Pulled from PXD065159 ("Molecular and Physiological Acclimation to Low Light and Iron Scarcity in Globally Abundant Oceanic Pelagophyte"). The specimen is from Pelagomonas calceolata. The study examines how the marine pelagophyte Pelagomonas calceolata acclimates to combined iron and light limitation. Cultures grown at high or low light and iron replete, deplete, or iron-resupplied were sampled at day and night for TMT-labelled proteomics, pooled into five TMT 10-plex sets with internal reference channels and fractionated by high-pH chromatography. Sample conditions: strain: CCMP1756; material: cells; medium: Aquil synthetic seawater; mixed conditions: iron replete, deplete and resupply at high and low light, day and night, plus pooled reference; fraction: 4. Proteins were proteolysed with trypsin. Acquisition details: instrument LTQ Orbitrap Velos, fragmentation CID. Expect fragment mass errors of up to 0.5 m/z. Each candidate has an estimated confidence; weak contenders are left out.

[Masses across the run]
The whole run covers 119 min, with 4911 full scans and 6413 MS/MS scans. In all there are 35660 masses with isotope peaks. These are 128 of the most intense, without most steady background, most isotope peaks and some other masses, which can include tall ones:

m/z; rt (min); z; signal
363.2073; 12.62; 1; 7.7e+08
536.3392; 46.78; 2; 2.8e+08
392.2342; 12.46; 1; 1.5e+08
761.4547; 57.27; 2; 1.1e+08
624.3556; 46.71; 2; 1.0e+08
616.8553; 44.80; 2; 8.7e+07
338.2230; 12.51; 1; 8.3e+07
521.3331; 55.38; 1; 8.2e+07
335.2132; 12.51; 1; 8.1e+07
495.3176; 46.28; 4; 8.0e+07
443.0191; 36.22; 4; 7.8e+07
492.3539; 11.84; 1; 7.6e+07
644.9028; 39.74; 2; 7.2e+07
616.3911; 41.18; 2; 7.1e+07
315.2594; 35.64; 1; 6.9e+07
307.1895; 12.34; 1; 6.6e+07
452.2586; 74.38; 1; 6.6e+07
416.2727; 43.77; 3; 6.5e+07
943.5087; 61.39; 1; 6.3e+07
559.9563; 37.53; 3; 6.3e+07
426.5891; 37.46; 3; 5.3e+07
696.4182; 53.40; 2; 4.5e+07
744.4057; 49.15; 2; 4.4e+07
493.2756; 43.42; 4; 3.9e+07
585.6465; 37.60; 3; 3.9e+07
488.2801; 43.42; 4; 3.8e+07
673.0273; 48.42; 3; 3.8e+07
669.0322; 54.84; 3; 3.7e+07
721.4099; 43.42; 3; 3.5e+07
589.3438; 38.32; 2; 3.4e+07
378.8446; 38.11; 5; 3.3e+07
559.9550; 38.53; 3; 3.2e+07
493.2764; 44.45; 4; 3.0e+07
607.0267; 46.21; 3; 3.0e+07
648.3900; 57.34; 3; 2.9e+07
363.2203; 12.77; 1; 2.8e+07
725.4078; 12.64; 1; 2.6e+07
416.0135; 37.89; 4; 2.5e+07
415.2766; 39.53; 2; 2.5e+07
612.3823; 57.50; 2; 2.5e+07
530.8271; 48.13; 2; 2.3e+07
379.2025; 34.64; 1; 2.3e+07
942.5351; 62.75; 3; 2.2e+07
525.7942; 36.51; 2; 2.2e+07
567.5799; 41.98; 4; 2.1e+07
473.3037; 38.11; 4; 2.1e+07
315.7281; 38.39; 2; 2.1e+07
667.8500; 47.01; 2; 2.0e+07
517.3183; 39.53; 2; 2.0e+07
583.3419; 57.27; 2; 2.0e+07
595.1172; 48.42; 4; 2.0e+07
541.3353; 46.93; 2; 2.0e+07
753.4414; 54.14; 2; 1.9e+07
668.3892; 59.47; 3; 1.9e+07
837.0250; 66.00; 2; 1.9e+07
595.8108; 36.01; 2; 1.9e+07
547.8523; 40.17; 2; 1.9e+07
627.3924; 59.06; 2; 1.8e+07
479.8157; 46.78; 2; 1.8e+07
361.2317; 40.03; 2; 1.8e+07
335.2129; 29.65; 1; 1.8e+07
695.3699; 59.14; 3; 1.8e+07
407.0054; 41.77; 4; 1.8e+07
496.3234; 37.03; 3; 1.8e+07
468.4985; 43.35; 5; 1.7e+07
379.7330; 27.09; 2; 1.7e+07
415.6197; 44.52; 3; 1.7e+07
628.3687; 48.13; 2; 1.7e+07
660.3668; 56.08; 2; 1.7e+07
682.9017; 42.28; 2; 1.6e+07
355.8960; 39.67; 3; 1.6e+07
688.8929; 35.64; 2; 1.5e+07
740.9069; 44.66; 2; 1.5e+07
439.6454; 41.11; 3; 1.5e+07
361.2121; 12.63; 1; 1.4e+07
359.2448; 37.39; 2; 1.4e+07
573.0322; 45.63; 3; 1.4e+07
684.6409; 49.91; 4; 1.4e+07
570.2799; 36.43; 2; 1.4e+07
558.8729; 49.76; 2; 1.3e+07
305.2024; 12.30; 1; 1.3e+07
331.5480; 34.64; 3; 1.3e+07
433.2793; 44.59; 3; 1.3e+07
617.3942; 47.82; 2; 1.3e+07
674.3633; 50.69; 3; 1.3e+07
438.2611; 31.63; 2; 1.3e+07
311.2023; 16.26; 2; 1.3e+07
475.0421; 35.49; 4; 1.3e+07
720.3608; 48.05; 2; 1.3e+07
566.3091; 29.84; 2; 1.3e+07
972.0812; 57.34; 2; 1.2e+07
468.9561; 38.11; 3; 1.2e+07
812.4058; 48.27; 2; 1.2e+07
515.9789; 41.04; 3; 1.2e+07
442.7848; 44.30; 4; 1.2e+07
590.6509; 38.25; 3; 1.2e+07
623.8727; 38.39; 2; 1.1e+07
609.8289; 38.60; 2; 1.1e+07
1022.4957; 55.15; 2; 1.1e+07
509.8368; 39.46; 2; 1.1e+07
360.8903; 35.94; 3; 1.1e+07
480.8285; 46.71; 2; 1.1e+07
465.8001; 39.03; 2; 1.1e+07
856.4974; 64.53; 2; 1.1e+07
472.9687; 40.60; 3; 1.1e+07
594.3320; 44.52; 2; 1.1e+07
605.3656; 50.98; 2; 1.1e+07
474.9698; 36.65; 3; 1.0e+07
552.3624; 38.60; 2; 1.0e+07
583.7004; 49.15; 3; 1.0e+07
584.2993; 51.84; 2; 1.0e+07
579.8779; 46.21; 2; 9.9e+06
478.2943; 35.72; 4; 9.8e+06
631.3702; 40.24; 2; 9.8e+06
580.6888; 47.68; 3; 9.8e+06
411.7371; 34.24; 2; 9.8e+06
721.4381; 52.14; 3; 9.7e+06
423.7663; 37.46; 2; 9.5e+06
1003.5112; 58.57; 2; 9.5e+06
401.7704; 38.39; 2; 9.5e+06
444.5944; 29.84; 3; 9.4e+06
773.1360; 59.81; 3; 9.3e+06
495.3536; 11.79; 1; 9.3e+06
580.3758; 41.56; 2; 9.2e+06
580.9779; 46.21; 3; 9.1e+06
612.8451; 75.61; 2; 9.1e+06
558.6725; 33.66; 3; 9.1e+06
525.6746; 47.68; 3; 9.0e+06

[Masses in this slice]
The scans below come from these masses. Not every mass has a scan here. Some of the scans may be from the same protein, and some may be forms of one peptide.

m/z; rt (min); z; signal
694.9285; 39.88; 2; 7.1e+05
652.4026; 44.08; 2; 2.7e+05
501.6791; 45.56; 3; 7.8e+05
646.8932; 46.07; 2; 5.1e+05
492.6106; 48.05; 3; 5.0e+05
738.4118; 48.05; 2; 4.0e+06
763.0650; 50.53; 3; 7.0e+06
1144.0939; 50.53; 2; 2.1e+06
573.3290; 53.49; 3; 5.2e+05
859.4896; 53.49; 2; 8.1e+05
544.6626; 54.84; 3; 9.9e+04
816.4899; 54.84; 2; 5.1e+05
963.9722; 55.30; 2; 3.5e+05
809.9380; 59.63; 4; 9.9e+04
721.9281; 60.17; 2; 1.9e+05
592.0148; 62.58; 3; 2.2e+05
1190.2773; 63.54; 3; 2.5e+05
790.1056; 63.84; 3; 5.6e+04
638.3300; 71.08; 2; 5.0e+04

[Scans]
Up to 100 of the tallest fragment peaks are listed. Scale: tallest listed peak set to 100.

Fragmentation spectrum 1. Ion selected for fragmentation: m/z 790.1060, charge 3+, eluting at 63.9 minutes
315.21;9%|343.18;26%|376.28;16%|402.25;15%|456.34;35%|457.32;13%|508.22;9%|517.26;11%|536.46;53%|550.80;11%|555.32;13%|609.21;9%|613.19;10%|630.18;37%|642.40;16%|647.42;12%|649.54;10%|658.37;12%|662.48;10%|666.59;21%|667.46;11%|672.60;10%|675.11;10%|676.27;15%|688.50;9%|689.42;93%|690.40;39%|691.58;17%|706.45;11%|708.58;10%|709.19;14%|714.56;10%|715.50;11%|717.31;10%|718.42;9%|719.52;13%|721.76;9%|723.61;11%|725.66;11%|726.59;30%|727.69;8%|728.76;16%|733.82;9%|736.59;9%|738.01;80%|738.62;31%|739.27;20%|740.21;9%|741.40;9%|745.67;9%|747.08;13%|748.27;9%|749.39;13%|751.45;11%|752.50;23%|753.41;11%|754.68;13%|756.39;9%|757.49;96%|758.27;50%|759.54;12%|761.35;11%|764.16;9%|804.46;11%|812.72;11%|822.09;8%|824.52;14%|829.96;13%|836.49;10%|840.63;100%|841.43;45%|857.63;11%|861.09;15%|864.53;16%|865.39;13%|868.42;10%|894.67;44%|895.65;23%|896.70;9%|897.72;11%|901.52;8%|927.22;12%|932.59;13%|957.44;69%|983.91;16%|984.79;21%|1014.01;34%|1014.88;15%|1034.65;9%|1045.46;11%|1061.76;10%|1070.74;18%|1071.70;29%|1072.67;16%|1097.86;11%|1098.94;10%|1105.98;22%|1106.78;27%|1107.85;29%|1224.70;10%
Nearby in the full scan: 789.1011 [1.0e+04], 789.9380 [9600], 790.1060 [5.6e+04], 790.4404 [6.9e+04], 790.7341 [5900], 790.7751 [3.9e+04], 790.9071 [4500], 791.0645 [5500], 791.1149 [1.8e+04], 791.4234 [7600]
Putative peptide: [+229.1629]-LLPLLDSEGRLQDGTEVGAR
Conf.: strong
Alternatives: none
Fragment annotation: {"b1": 343.18, "y4": 402.25, "b2": 456.34, "b2 isotope": 457.32, "y12²⁺": 630.18, "b10²⁺": 662.48, "b4": 666.59, "b4 isotope": 667.46, "y7": 689.42, "y7 isotope": 690.40, "y14²⁺": 738.01, "y8": 804.46, "b13²⁺": 840.63, "b6": 894.67, "b6 isotope": 895.65, "y9": 932.59, "y18²⁺": 957.44, "y19²⁺": 1014.01, "y10": 1045.46, "b19²⁺": 1097.86}

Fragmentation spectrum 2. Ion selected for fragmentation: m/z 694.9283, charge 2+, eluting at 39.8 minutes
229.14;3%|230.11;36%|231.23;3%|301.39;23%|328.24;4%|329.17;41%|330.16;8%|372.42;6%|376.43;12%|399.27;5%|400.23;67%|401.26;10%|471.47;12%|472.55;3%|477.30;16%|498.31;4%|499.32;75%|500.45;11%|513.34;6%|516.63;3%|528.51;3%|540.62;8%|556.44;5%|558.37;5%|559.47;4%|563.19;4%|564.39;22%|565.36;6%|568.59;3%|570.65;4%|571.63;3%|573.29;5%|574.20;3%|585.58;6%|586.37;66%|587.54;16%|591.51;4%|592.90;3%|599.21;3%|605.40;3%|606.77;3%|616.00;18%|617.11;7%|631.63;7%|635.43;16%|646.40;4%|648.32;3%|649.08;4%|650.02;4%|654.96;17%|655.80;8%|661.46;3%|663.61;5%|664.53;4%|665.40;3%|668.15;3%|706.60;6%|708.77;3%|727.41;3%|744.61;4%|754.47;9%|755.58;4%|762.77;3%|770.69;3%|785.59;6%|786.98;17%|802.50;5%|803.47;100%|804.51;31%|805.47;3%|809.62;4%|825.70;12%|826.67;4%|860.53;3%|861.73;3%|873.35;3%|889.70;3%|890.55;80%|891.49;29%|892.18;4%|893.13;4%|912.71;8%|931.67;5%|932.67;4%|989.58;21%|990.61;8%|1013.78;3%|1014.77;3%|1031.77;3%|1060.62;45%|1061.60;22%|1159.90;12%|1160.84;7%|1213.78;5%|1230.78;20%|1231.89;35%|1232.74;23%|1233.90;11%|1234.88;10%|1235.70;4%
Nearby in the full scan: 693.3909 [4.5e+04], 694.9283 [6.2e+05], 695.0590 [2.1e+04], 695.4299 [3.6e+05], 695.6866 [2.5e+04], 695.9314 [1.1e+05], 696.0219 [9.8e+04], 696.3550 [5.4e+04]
Putative peptide: [+229.1629]-VAVSPAASTK[+229.1629]
Conf.: very strong
Alternatives: none
Fragment annotation: {"b1": 329.17, "y1": 376.43, "b2": 400.23, "b2 isotope": 401.26, "a3": 471.47, "y2": 477.30, "b3": 499.32, "b3 isotope": 500.45, "a4": 558.37, "y3": 564.39, "y3 isotope": 565.36, "b4": 586.37, "b4 isotope": 587.54, "y4": 635.43, "b6": 754.47, "b6 isotope": 755.58, "y6": 803.47, "y6 isotope": 804.51, "y7": 890.55, "y7 isotope": 891.49, "y8": 989.58, "y8 isotope": 990.61, "y9": 1060.62, "y9 isotope": 1061.60}

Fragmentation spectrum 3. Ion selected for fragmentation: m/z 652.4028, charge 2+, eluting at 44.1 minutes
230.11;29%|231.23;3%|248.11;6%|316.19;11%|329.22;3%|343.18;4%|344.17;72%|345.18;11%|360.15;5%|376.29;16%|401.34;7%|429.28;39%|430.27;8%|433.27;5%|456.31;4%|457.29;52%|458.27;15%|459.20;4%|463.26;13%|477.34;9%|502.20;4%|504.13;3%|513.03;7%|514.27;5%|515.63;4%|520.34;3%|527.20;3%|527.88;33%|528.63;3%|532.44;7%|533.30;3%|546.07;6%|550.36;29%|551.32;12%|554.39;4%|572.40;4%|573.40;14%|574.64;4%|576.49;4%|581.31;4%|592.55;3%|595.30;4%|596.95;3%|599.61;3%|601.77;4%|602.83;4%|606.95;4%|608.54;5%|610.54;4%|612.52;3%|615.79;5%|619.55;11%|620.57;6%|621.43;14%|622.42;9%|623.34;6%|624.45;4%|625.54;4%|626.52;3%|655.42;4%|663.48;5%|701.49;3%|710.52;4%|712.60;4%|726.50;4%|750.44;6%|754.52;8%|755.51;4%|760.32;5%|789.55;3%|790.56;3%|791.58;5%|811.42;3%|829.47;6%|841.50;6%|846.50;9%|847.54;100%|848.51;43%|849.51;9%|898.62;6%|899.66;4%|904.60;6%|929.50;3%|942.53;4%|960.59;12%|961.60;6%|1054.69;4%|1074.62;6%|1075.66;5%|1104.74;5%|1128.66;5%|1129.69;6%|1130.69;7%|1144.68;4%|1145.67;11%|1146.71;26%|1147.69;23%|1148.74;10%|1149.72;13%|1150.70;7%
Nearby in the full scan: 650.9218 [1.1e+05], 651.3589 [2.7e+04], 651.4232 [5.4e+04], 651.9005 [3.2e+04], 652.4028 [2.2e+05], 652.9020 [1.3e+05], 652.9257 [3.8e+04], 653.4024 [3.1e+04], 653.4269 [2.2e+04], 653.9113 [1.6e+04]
Putative peptide: [+229.1629]-NLPTVSSK[+229.1629]
Conf.: very strong
Alternatives: none
Fragment annotation: {"a1": 316.19, "b1": 344.17, "y1": 376.29, "a2": 429.28, "b2": 457.29, "b2 isotope": 458.27, "y2": 463.26, "y3": 550.36, "y3 isotope": 551.32, "b3": 554.39, "b4": 655.42, "a5": 726.50, "y5": 750.44, "b5": 754.52, "b5 isotope": 755.51, "y6-H2O": 829.47, "b6": 841.50, "y6": 847.54, "y6 isotope": 848.51, "y7": 960.59, "y7 isotope": 961.60}

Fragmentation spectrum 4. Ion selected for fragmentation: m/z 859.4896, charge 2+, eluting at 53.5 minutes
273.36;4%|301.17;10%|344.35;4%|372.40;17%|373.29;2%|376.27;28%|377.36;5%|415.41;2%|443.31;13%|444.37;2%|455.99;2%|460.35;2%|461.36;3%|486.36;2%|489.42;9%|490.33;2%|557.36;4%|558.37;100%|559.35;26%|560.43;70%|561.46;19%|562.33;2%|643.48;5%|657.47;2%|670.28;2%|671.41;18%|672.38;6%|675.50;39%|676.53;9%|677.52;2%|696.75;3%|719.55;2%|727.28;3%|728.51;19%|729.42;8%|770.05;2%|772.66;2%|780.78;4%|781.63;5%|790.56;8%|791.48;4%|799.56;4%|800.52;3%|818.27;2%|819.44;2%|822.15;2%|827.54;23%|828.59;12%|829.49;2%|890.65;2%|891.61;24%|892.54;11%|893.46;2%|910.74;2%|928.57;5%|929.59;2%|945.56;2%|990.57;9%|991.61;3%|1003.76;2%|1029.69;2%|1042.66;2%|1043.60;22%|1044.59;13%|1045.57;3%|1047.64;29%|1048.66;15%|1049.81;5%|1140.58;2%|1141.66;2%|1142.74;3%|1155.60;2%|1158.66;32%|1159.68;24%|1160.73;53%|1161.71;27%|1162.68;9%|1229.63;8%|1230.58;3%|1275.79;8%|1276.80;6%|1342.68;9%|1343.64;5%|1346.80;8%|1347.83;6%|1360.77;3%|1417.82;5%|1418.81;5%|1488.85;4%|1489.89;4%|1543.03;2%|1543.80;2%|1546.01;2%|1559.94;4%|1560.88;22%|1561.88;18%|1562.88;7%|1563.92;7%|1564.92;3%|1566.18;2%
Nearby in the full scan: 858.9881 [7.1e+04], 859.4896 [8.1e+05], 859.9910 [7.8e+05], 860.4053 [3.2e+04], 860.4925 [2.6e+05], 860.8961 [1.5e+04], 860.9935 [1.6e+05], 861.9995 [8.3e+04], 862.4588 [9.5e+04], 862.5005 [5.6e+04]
Putative peptide: [+229.1629]-AAADLGVTDDALK[+229.1629]
Conf.: very strong
Alternatives: none
Fragment annotation: {"a1": 273.36, "b1": 301.17, "a2": 344.35, "b2": 372.40, "b2 isotope": 373.29, "y1": 376.27, "y1 isotope": 377.36, "a3": 415.41, "b3": 443.31, "b3 isotope": 444.37, "y2": 489.42, "y2 isotope": 490.33, "b4": 558.37, "b4 isotope": 559.35, "y3": 560.43, "y3 isotope": 561.46, "a5": 643.48, "y4-H2O": 657.47, "b5": 671.41, "b5 isotope": 672.38, "y4": 675.50, "y4 isotope": 676.53, "b6": 728.51, "b6 isotope": 729.42, "y5": 790.56, "y5 isotope": 791.48, "a7": 799.56, "b7": 827.54, "b7 isotope": 828.59, "y6": 891.61, "y6 isotope": 892.54, "b8": 928.57, "b8 isotope": 929.59, "y7": 990.57, "y7 isotope": 991.61, "b9": 1043.60, "b9 isotope": 1044.59, "y8": 1047.64, "y8 isotope": 1048.66, "b10-H2O": 1140.58, "y9-H2O": 1142.74, "b10": 1158.66, "b10 isotope": 1159.68, "y9": 1160.73, "y9 isotope": 1161.71, "b11": 1229.63, "b11 isotope": 1230.58, "y10": 1275.79, "y10 isotope": 1276.80, "b12": 1342.68, "b12 isotope": 1343.64, "y11": 1346.80, "y11 isotope": 1347.83, "y12": 1417.82, "y12 isotope": 1418.81}

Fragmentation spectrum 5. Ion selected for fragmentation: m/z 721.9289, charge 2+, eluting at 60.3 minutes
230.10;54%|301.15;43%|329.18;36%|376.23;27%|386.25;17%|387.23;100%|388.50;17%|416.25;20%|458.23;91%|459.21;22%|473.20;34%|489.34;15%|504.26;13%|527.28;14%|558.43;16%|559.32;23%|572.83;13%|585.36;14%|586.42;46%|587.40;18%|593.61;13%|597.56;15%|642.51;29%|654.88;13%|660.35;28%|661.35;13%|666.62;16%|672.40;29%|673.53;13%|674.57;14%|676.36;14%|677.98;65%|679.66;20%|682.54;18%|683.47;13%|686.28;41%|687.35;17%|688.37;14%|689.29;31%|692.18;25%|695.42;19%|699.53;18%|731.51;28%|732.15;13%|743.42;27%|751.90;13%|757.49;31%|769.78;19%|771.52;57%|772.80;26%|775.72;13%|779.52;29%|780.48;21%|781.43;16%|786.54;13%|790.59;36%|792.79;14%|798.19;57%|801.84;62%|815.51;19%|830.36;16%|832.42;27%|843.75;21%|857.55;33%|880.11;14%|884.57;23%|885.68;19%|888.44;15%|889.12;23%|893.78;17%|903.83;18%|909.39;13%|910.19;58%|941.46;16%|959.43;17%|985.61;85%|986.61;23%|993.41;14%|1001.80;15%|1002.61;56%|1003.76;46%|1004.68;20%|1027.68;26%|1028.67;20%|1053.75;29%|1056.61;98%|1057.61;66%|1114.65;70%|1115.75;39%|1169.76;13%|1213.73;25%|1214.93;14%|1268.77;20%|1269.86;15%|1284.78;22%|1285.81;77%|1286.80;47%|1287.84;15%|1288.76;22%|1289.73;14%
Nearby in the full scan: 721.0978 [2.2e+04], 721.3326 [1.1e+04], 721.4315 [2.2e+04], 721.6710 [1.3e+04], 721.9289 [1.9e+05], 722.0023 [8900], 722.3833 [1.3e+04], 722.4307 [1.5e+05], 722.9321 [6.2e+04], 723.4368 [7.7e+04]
Putative peptide: [+229.1629]-VSGINALGDIVR
Conf.: very strong
Alternatives: none
Fragment annotation: {"a1": 301.15, "b1": 329.18, "y3": 387.23, "b2": 416.25, "b3": 473.20, "a4": 558.43, "y5": 559.32, "b4": 586.42, "b4 isotope": 587.40, "y6": 672.40, "y6 isotope": 673.53, "y7": 743.42, "b6": 771.52, "y8": 857.55, "b7": 884.57, "y10": 1027.68, "y10 isotope": 1028.67, "b9": 1056.61, "b9 isotope": 1057.61, "y11": 1114.65, "y11 isotope": 1115.75, "b10": 1169.76, "b11": 1268.77, "b11 isotope": 1269.86}

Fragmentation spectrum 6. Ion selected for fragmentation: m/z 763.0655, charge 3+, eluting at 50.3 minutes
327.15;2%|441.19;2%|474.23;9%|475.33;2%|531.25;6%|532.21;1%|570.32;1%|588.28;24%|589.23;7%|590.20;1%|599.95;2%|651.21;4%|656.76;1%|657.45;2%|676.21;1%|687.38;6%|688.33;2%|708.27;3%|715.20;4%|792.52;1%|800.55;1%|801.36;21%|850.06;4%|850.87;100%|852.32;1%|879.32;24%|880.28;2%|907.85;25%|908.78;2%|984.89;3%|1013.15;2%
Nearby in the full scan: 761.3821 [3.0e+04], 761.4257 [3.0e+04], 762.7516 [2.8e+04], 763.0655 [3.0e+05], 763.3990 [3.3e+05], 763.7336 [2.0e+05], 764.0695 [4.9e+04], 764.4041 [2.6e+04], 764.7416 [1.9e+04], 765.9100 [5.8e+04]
Putative peptide: [+229.1629]-K[+229.1629]QLQEIDDTAVGGPGGDE
Conf.: very strong
Alternatives: none
Fragment annotation: {"y5": 474.23, "y5 isotope": 475.33, "y6": 531.25, "y6 isotope": 532.21, "y7": 588.28, "y7 isotope": 589.23, "y8": 687.38, "y8 isotope": 688.33, "b8²⁺": 715.20, "b10²⁺": 801.36, "b11²⁺": 850.87, "b12²⁺": 879.32, "b13²⁺": 907.85, "b15²⁺": 984.89}

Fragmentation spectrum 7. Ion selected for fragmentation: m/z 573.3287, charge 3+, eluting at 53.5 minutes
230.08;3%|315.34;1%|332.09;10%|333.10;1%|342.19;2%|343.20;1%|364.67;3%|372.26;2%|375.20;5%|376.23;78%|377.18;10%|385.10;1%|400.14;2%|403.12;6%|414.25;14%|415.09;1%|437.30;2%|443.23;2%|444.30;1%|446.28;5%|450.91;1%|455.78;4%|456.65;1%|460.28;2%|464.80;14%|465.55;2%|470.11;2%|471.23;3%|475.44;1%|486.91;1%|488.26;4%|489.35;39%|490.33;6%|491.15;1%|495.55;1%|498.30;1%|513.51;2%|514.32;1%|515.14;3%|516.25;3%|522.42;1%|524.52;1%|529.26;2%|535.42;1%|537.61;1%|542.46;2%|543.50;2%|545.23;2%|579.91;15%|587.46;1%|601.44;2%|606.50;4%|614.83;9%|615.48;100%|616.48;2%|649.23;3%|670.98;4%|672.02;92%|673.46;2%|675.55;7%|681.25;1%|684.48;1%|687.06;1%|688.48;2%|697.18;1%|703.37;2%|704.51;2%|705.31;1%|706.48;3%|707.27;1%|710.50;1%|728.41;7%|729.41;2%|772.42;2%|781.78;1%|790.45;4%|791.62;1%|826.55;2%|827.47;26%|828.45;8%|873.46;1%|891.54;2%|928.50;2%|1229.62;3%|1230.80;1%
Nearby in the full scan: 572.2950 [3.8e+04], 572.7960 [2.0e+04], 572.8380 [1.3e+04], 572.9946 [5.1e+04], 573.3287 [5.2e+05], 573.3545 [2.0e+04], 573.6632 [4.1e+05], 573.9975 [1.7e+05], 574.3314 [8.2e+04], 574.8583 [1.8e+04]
Same neutral mass as scan 4, at another charge and at about the same time. The peaks in common include scan 4's b6, b7, b11, y1, y2, y4 and y5.
Putative peptide: [+229.1629]-AAADLGVTDDALK[+229.1629]
Conf.: very strong
Alternatives: none
Fragment annotation: {"b6²⁺": 364.67, "y1": 376.23, "y1 isotope": 377.18, "b7²⁺": 414.25, "y6²⁺": 446.28, "b8-H2O²⁺": 455.78, "b8²⁺": 464.80, "y2": 489.35, "y2 isotope": 490.33, "y3-H2O": 542.46, "b10²⁺": 579.91, "b11-H2O²⁺": 606.50, "b11²⁺": 615.48, "b12²⁺": 672.02, "y4": 675.55, "b6": 728.41, "b6 isotope": 729.41, "y5": 790.45, "y5 isotope": 791.62, "b7": 827.47, "b7 isotope": 828.45, "b11": 1229.62, "b11 isotope": 1230.80}

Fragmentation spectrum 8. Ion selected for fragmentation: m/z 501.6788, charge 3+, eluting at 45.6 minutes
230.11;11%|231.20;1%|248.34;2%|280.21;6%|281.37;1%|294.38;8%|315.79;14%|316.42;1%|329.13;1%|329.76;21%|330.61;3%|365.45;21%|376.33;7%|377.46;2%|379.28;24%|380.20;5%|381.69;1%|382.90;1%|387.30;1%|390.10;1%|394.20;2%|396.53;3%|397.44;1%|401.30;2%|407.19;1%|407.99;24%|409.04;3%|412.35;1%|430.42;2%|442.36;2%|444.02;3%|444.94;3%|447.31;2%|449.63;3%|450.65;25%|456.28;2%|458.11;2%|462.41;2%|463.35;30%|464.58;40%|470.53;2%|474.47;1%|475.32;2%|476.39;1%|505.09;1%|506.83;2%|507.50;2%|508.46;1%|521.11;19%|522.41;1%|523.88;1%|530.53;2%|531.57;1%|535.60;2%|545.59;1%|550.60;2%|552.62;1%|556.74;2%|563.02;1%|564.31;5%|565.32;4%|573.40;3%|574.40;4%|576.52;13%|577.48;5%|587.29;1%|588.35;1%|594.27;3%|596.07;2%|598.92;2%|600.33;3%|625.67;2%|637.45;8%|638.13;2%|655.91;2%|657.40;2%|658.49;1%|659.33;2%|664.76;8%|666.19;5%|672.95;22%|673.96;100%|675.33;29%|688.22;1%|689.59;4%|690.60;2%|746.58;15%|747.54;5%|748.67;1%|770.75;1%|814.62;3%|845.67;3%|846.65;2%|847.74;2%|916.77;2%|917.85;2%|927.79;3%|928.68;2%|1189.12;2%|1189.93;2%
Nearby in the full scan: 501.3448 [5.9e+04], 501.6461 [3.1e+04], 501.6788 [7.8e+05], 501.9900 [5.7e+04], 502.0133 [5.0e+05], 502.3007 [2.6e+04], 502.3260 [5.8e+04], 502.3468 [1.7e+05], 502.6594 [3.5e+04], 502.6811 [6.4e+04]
Putative peptide: [+229.1629]-K[+229.1629]AVGLISK[+229.1629]
Conf.: very strong
Alternatives: none
Fragment annotation: {"b1²⁺": 294.38, "b2²⁺": 329.76, "y1": 376.33, "y1 isotope": 377.46, "b3²⁺": 379.28, "b4²⁺": 407.99, "y2": 463.35, "b5²⁺": 464.58, "b6²⁺": 521.11, "y3": 576.52, "y3 isotope": 577.48, "y4": 689.59, "y4 isotope": 690.60, "y5": 746.58, "y5 isotope": 747.54, "b4": 814.62, "y6": 845.67, "y6 isotope": 846.65, "y7": 916.77, "b5": 927.79, "b5 isotope": 928.68}

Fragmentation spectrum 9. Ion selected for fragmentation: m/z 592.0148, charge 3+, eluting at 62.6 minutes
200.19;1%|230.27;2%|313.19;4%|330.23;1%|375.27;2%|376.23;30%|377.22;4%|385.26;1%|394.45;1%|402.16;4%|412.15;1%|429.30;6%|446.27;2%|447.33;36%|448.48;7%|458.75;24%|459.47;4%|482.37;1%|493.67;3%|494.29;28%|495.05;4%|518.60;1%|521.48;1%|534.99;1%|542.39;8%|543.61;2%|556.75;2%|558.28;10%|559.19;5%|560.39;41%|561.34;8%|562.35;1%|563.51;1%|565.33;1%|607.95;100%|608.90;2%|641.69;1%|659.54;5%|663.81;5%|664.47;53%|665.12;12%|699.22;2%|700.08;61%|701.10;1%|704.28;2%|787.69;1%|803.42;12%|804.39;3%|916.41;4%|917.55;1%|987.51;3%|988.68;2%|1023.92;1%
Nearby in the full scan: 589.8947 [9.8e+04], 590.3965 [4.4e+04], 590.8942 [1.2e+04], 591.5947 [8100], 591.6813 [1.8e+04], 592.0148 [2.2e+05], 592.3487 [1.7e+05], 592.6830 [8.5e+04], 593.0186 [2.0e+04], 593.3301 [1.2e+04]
Putative peptide: [+229.1629]-SARDQAEARLAK[+229.1629]
Conf.: strong
Alternatives: [+229.1629]-C[+57.0215]QDAVLAQVLAK[+229.1629] - very weak
The evidence is split between these peptides.
Fragment annotation, taking the likeliest candidate: {"y1": 376.23, "y1 isotope": 377.22, "y2-H2O": 429.30, "y2": 447.33, "y2 isotope": 448.48, "y6²⁺": 458.75, "b7²⁺ or y7²⁺": 494.29, "y3-H2O": 542.39, "y8²⁺": 558.28, "y3": 560.39, "y3 isotope": 561.34, "b9²⁺": 607.95, "b4": 659.54, "b10²⁺": 664.47, "b11²⁺": 700.08}

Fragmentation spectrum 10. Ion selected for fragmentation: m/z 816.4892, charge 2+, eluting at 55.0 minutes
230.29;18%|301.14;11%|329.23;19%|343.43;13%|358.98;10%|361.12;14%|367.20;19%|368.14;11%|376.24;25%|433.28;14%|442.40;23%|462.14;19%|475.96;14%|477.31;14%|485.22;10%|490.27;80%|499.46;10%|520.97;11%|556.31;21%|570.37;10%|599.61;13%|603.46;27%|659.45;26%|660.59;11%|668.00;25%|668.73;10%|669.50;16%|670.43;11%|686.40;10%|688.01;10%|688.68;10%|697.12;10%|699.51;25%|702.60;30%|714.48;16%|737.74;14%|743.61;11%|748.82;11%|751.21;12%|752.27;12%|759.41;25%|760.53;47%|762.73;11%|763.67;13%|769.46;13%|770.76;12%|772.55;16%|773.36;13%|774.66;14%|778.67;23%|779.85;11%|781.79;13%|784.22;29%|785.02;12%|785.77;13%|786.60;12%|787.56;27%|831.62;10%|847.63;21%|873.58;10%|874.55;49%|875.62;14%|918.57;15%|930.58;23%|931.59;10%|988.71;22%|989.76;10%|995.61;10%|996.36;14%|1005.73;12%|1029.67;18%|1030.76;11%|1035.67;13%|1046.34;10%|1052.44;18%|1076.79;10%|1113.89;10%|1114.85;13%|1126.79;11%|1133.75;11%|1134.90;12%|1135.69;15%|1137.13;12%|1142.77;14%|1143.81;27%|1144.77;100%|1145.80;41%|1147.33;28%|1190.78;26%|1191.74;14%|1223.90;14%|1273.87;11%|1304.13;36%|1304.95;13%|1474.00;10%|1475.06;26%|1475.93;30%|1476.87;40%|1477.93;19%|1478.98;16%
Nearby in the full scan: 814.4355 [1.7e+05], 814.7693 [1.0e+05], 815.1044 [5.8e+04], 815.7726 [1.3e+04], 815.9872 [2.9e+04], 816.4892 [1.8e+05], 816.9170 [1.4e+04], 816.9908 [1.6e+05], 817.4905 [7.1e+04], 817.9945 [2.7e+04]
Putative peptide: [+229.1629]-VLGGASSEVLGGK[+229.1629]
Conf.: very strong
Alternatives: none
Fragment annotation: {"b1": 329.23, "y1": 376.24, "y2": 433.28, "b2": 442.40, "y3": 490.27, "b3": 499.46, "b4": 556.31, "y4": 603.46, "y5": 702.60, "b6": 714.48, "y6": 831.62, "y7": 918.57, "b8": 930.58, "b8 isotope": 931.59, "y8": 1005.73, "b9": 1029.67, "b9 isotope": 1030.76, "y9": 1076.79, "y10": 1133.75, "b10": 1142.77, "y11": 1190.78, "y11 isotope": 1191.74, "y12": 1304.13, "y12 isotope": 1304.95}

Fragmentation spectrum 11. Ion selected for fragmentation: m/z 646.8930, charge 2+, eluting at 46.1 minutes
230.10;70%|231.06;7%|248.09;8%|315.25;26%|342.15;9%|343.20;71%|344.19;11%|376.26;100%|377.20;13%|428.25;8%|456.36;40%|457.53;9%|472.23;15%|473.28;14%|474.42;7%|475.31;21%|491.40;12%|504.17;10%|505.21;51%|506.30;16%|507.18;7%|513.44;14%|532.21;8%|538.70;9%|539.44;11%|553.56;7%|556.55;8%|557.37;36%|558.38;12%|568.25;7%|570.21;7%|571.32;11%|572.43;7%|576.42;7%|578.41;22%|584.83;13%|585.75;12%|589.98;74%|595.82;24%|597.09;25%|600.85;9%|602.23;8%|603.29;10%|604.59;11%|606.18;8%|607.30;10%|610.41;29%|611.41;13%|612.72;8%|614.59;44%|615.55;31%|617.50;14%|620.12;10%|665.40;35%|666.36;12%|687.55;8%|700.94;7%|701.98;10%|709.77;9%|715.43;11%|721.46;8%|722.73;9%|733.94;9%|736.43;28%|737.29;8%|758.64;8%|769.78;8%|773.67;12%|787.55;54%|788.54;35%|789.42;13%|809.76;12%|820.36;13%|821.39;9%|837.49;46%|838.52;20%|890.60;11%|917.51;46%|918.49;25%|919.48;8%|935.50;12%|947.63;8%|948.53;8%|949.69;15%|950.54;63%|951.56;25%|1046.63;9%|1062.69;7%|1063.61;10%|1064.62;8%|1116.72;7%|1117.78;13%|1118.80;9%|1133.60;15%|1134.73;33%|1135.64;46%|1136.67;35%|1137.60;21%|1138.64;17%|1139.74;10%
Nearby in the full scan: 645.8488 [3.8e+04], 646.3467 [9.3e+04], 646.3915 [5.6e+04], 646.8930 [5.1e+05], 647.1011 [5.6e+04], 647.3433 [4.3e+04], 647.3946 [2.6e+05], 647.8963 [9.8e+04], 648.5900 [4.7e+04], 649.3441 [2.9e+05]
Putative peptide: [+229.1629]-ILTASSDK[+229.1629]
Conf.: very strong
Alternatives: none
Fragment annotation: {"a1": 315.25, "b1": 343.20, "y1": 376.26, "y1 isotope": 377.20, "a2": 428.25, "b2": 456.36, "b2 isotope": 457.53, "y2": 491.40, "b3-H2O": 539.44, "b3": 557.37, "b3 isotope": 558.38, "y3": 578.41, "b4-H2O": 610.41, "b4-H2O isotope": 611.41, "y4": 665.40, "y4 isotope": 666.36, "a5": 687.55, "b5": 715.43, "y5": 736.43, "y5 isotope": 737.29, "y6": 837.49, "y6 isotope": 838.52, "b7": 917.51, "b7 isotope": 918.49, "y7": 950.54, "y7 isotope": 951.56}

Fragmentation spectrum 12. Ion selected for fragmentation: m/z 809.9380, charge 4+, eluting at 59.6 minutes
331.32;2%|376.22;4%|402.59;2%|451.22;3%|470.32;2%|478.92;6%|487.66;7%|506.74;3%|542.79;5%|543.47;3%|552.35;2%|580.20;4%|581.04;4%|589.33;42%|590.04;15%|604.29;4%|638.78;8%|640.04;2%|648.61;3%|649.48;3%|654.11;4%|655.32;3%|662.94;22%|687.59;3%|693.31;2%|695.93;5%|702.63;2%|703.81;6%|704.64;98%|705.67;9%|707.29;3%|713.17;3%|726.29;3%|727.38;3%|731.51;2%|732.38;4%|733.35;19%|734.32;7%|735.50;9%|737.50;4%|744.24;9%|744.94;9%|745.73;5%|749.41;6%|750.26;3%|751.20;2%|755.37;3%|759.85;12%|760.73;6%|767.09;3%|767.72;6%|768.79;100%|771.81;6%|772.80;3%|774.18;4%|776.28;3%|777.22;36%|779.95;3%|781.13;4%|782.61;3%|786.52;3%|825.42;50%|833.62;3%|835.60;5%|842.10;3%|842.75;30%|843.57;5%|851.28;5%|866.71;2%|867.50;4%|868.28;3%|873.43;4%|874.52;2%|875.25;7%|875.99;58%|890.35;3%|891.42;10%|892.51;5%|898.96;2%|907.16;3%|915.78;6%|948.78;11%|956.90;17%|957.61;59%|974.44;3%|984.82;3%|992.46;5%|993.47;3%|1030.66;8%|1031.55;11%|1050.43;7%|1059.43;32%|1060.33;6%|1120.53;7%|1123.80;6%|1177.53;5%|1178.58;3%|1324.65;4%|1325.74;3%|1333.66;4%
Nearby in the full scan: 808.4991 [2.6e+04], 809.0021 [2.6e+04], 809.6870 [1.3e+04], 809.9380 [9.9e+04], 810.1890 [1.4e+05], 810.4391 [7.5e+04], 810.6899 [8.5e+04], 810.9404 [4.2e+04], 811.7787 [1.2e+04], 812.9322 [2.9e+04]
Putative peptide: [+229.1629]-TSGEEASTQGFYTIQPTFTLK[+229.1629]DK[+229.1629]
Conf.: very strong
Alternatives: none
Fragment annotation: {"b1": 331.32, "y1": 376.22, "b10²⁺": 589.33, "b4": 604.29, "y12³⁺": 638.78, "b11²⁺": 662.94, "y8²⁺": 704.64, "b5": 733.35, "b5 isotope": 734.32, "b12-H2O²⁺": 735.50, "b12²⁺": 744.24, "y9²⁺": 768.79, "y10²⁺": 825.42, "b14-H2O²⁺": 842.75, "y11²⁺": 875.99, "b7": 891.42, "b7 isotope": 892.51, "y12²⁺": 956.90, "b8": 992.46, "b8 isotope": 993.47, "y13²⁺": 1030.66, "y14²⁺": 1059.43, "b9": 1120.53, "b10": 1177.53, "b10 isotope": 1178.58, "b11": 1324.65, "b11 isotope": 1325.74}

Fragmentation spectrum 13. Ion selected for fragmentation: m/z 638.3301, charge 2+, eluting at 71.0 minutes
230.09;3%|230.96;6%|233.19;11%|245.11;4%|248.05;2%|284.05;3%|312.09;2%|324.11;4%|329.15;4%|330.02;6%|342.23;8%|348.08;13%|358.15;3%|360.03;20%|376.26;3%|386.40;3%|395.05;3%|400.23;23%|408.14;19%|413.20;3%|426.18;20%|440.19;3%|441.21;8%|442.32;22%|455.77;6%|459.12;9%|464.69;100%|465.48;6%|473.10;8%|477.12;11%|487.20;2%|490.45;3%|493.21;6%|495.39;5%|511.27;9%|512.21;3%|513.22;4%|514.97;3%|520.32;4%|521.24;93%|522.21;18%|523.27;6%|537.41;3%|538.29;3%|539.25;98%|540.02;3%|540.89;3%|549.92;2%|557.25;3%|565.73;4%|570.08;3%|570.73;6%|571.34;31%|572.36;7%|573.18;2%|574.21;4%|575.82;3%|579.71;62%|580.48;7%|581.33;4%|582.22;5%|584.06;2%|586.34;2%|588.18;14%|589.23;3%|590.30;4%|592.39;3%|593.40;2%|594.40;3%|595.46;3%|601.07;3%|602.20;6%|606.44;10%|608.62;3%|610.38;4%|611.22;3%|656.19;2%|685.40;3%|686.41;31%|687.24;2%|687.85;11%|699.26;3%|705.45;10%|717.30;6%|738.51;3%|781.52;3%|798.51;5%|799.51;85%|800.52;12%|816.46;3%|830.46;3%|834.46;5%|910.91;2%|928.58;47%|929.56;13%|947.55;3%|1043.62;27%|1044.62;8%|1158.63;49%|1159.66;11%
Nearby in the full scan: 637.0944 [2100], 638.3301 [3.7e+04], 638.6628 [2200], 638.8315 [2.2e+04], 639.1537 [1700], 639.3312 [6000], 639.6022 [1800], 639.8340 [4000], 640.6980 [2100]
Putative peptide: [+229.1629]-VIEDLEDDV
Conf.: very strong
Alternatives: none
Fragment annotation: {"y2": 233.19, "y3": 348.08, "b2": 442.32, "y4-H2O": 459.12, "y4": 477.12, "b3": 571.34, "y5": 590.30, "b4": 686.41, "y6": 705.45, "b5-H2O": 781.52, "b5": 799.51, "b5 isotope": 800.52, "y7": 834.46, "b6": 928.58, "b6 isotope": 929.56, "b7": 1043.62, "b7 isotope": 1044.62, "b8": 1158.63, "b8 isotope": 1159.66}

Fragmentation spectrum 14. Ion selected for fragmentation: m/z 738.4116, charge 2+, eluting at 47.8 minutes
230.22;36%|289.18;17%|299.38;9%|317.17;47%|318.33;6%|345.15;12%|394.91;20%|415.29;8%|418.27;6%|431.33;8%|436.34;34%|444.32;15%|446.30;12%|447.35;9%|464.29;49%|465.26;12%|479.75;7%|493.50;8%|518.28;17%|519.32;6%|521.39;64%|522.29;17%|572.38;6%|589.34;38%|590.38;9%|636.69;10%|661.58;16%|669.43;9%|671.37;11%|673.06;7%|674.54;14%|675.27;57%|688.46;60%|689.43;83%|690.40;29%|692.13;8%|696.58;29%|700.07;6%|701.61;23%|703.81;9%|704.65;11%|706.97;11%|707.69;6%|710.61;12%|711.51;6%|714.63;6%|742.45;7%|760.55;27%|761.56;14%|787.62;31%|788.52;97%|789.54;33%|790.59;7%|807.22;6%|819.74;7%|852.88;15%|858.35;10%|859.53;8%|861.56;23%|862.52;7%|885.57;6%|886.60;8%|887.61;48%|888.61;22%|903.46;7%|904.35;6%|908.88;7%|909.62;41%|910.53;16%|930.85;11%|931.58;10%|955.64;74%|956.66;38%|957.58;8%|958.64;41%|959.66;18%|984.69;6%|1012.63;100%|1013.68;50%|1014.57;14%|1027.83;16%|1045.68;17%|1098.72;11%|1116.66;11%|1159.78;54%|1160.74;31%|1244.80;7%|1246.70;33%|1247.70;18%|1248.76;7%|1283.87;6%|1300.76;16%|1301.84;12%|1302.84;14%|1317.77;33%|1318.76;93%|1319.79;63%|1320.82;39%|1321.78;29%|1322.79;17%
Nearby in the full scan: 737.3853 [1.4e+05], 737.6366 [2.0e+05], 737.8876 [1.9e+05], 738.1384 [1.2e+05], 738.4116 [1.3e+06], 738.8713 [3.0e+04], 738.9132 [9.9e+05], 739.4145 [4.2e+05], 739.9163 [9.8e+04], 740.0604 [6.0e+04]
Putative peptide: [+229.1629]-SFGPAVVASAQGR
Conf.: very strong
Alternatives: none
Fragment annotation: {"b1": 317.17, "y4": 431.33, "a2": 436.34, "b2-H2O": 446.30, "b2": 464.29, "b2 isotope": 465.26, "a3": 493.50, "y5": 518.28, "y5 isotope": 519.32, "b3": 521.39, "b3 isotope": 522.29, "y6-NH3": 572.38, "y6": 589.34, "b5-H2O or y7-NH3": 671.37, "y7": 688.46, "b5": 689.43, "b5 isotope": 690.40, "a6": 760.55, "y8": 787.62, "b6": 788.52, "b6 isotope": 789.54, "b7": 887.61, "b7 isotope": 888.61, "y10": 955.64, "y10 isotope": 956.66, "b8": 958.64, "b8 isotope": 959.66, "y11": 1012.63, "y11 isotope": 1013.68, "b9": 1045.68, "b10-H2O": 1098.72, "b10": 1116.66, "y12": 1159.78, "y12 isotope": 1160.74, "b11": 1244.80, "b12-H2O": 1283.87}

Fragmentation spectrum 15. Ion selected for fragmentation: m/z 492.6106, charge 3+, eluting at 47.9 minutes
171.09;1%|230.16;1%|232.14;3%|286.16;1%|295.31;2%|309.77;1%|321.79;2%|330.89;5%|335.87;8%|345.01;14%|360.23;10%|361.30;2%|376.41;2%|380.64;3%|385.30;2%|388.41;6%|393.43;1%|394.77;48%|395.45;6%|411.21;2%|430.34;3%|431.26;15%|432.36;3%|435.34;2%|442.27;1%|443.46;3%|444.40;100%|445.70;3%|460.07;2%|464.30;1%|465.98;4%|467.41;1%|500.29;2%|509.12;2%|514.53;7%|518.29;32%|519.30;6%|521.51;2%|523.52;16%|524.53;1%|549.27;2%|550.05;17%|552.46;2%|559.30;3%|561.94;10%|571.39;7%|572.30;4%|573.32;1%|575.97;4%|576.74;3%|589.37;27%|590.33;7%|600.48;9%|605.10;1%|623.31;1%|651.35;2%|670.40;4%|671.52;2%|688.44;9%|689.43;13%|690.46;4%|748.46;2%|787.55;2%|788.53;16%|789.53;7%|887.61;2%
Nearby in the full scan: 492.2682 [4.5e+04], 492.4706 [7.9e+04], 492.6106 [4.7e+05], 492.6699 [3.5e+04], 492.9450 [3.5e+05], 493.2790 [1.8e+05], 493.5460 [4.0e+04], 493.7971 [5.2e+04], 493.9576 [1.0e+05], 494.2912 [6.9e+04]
Same neutral mass as scan 14, at another charge and at about the same time. Shared peaks include that scan's b5, b6, b7, y4, y5, y6 and y7.
Putative peptide: [+229.1629]-SFGPAVVASAQGR
Conf.: very strong
Alternatives: none
Fragment annotation: {"y2": 232.14, "y7-H2O²⁺": 335.87, "y7²⁺": 345.01, "y3": 360.23, "y3 isotope": 361.30, "y4": 431.26, "y4 isotope": 432.36, "b7²⁺": 444.40, "b9-H2O²⁺": 514.53, "y5": 518.29, "y5 isotope": 519.30, "b9²⁺": 523.52, "b10-H2O²⁺": 550.05, "y6": 589.37, "y6 isotope": 590.33, "b4-H2O": 600.48, "y7-H2O": 670.40, "y7-H2O isotope": 671.52, "y7": 688.44, "b5": 689.43, "b5 isotope": 690.46, "b6": 788.53, "b6 isotope": 789.53, "b7": 887.61}

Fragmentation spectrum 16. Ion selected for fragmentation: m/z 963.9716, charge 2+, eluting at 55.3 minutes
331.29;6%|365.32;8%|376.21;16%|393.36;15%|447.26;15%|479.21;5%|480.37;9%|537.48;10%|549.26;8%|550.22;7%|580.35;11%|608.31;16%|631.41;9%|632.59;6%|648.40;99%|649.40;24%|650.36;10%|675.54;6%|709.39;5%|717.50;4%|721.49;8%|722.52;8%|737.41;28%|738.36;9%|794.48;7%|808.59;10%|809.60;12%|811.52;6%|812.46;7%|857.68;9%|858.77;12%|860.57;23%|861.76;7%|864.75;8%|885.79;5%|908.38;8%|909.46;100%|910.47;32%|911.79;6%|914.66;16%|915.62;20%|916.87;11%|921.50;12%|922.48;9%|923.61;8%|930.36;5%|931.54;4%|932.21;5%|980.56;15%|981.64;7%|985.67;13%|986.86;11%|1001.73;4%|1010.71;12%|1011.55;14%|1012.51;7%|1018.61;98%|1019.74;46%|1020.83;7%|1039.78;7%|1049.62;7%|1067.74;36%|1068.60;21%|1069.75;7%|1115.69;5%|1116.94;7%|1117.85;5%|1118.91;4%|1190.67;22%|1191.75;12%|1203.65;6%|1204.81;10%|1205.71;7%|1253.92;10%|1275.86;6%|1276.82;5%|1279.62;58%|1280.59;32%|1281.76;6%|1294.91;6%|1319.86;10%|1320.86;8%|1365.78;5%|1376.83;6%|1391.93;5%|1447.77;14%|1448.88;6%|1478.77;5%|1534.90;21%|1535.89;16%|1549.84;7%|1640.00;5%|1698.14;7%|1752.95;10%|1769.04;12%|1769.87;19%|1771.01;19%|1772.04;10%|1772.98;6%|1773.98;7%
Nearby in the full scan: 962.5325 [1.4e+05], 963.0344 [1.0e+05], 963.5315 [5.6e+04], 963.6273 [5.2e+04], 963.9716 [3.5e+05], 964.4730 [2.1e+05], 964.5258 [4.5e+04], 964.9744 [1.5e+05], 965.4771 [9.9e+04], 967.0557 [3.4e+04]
Putative peptide: [+229.1629]-YSGAEGDASPDFNVLR
Conf.: very strong
Alternatives: none
Fragment annotation: {"a1": 365.32, "b1": 393.36, "b2": 480.37, "b3": 537.48, "a4": 580.35, "b4": 608.31, "y5-NH3": 631.41, "y5": 648.40, "y5 isotope": 649.40, "a5": 709.39, "b5": 737.41, "b5 isotope": 738.36, "b6": 794.48, "y7": 860.57, "y7 isotope": 861.76, "b7": 909.46, "b7 isotope": 910.47, "b8": 980.56, "b8 isotope": 981.64, "y9": 1018.61, "y9 isotope": 1019.74, "b9-H2O": 1049.62, "b9": 1067.74, "b9 isotope": 1068.60, "y10-H2O": 1115.69, "y11": 1190.67, "y11 isotope": 1191.75, "b11": 1279.62, "b11 isotope": 1280.59, "y14": 1447.77, "y14 isotope": 1448.88, "y15": 1534.90, "y15 isotope": 1535.89, "b15": 1752.95}

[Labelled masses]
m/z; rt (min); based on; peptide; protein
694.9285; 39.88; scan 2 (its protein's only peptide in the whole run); [+229.1629]-VAVSPAASTK[+229.1629]; COP9 signalosome complex subunit 5 (A0A7S4E5P1) (rests on one peptide)
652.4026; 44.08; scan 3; [+229.1629]-NLPTVSSK[+229.1629]; Uncharacterized protein (A0A8J2STP2)
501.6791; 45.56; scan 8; [+229.1629]-K[+229.1629]AVGLISK[+229.1629]; T-complex protein 1 subunit eta (A0A8J2SMC1)
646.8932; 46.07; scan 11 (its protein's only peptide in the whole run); [+229.1629]-ILTASSDK[+229.1629]; Dynein assembly factor with WD repeat domains 1 (A0A8J2WUJ8) (rests on one peptide)
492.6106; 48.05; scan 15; [+229.1629]-SFGPAVVASAQGR; Aquaporin (A0A8J2WX22)
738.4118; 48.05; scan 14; [+229.1629]-SFGPAVVASAQGR; Aquaporin (A0A8J2WX22)
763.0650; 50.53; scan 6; [+229.1629]-K[+229.1629]QLQEIDDTAVGGPGGDE; Aquaporin (A0A8J2WX22)
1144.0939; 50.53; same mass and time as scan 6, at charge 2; [+229.1629]-K[+229.1629]QLQEIDDTAVGGPGGDE; Aquaporin (A0A8J2WX22)
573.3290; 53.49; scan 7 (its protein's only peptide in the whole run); [+229.1629]-AAADLGVTDDALK[+229.1629]; EF-hand domain-containing protein (A0A7S3ZKV8) (rests on one peptide)
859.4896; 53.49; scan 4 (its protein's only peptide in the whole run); [+229.1629]-AAADLGVTDDALK[+229.1629]; EF-hand domain-containing protein (A0A7S3ZKV8) (rests on one peptide)
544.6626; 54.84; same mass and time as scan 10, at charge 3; [+229.1629]-VLGGASSEVLGGK[+229.1629]; Uncharacterized protein (A0A8J2STP2)
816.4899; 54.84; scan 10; [+229.1629]-VLGGASSEVLGGK[+229.1629]; Uncharacterized protein (A0A8J2STP2)
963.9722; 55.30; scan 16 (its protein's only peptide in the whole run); [+229.1629]-YSGAEGDASPDFNVLR; Pyridoxal phosphate homeostasis protein (A0A8J2WPW7) (rests on one peptide)
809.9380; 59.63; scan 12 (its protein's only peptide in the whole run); [+229.1629]-TSGEEASTQGFYTIQPTFTLK[+229.1629]DK[+229.1629]; ABM domain-containing protein (A0A7S3ZSL6) (rests on one peptide)
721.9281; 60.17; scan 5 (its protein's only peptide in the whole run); [+229.1629]-VSGINALGDIVR; ODAD1 central coiled coil region domain-containing protein (A0A8J2T2H6) (rests on one peptide)
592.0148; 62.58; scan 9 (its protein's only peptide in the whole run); [+229.1629]-SARDQAEARLAK[+229.1629]; Uncharacterized protein (A0A8J2SBJ0) (rests on one peptide)
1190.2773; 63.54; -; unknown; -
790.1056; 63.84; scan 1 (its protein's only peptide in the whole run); [+229.1629]-LLPLLDSEGRLQDGTEVGAR; TFIIS N-terminal domain-containing protein (A0A8J2WQ82) (rests on one peptide)
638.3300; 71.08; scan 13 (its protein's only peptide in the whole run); [+229.1629]-VIEDLEDDV; HMG box domain-containing protein (A0A8J2WVD7) (rests on one peptide)

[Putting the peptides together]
- Scans 3 and 10: 2 peptides of Uncharacterized protein (PECAL_4P07020, A0A8J2STP2). These scans cover residues 54-61 and 77-89 of its 711 residues.
- Scans 6, 14 and 15: 2 peptides of Aquaporin (PECAL_1P13070, A0A8J2WX22). These scans cover residues 275-287 and 404-421 of its 421 residues.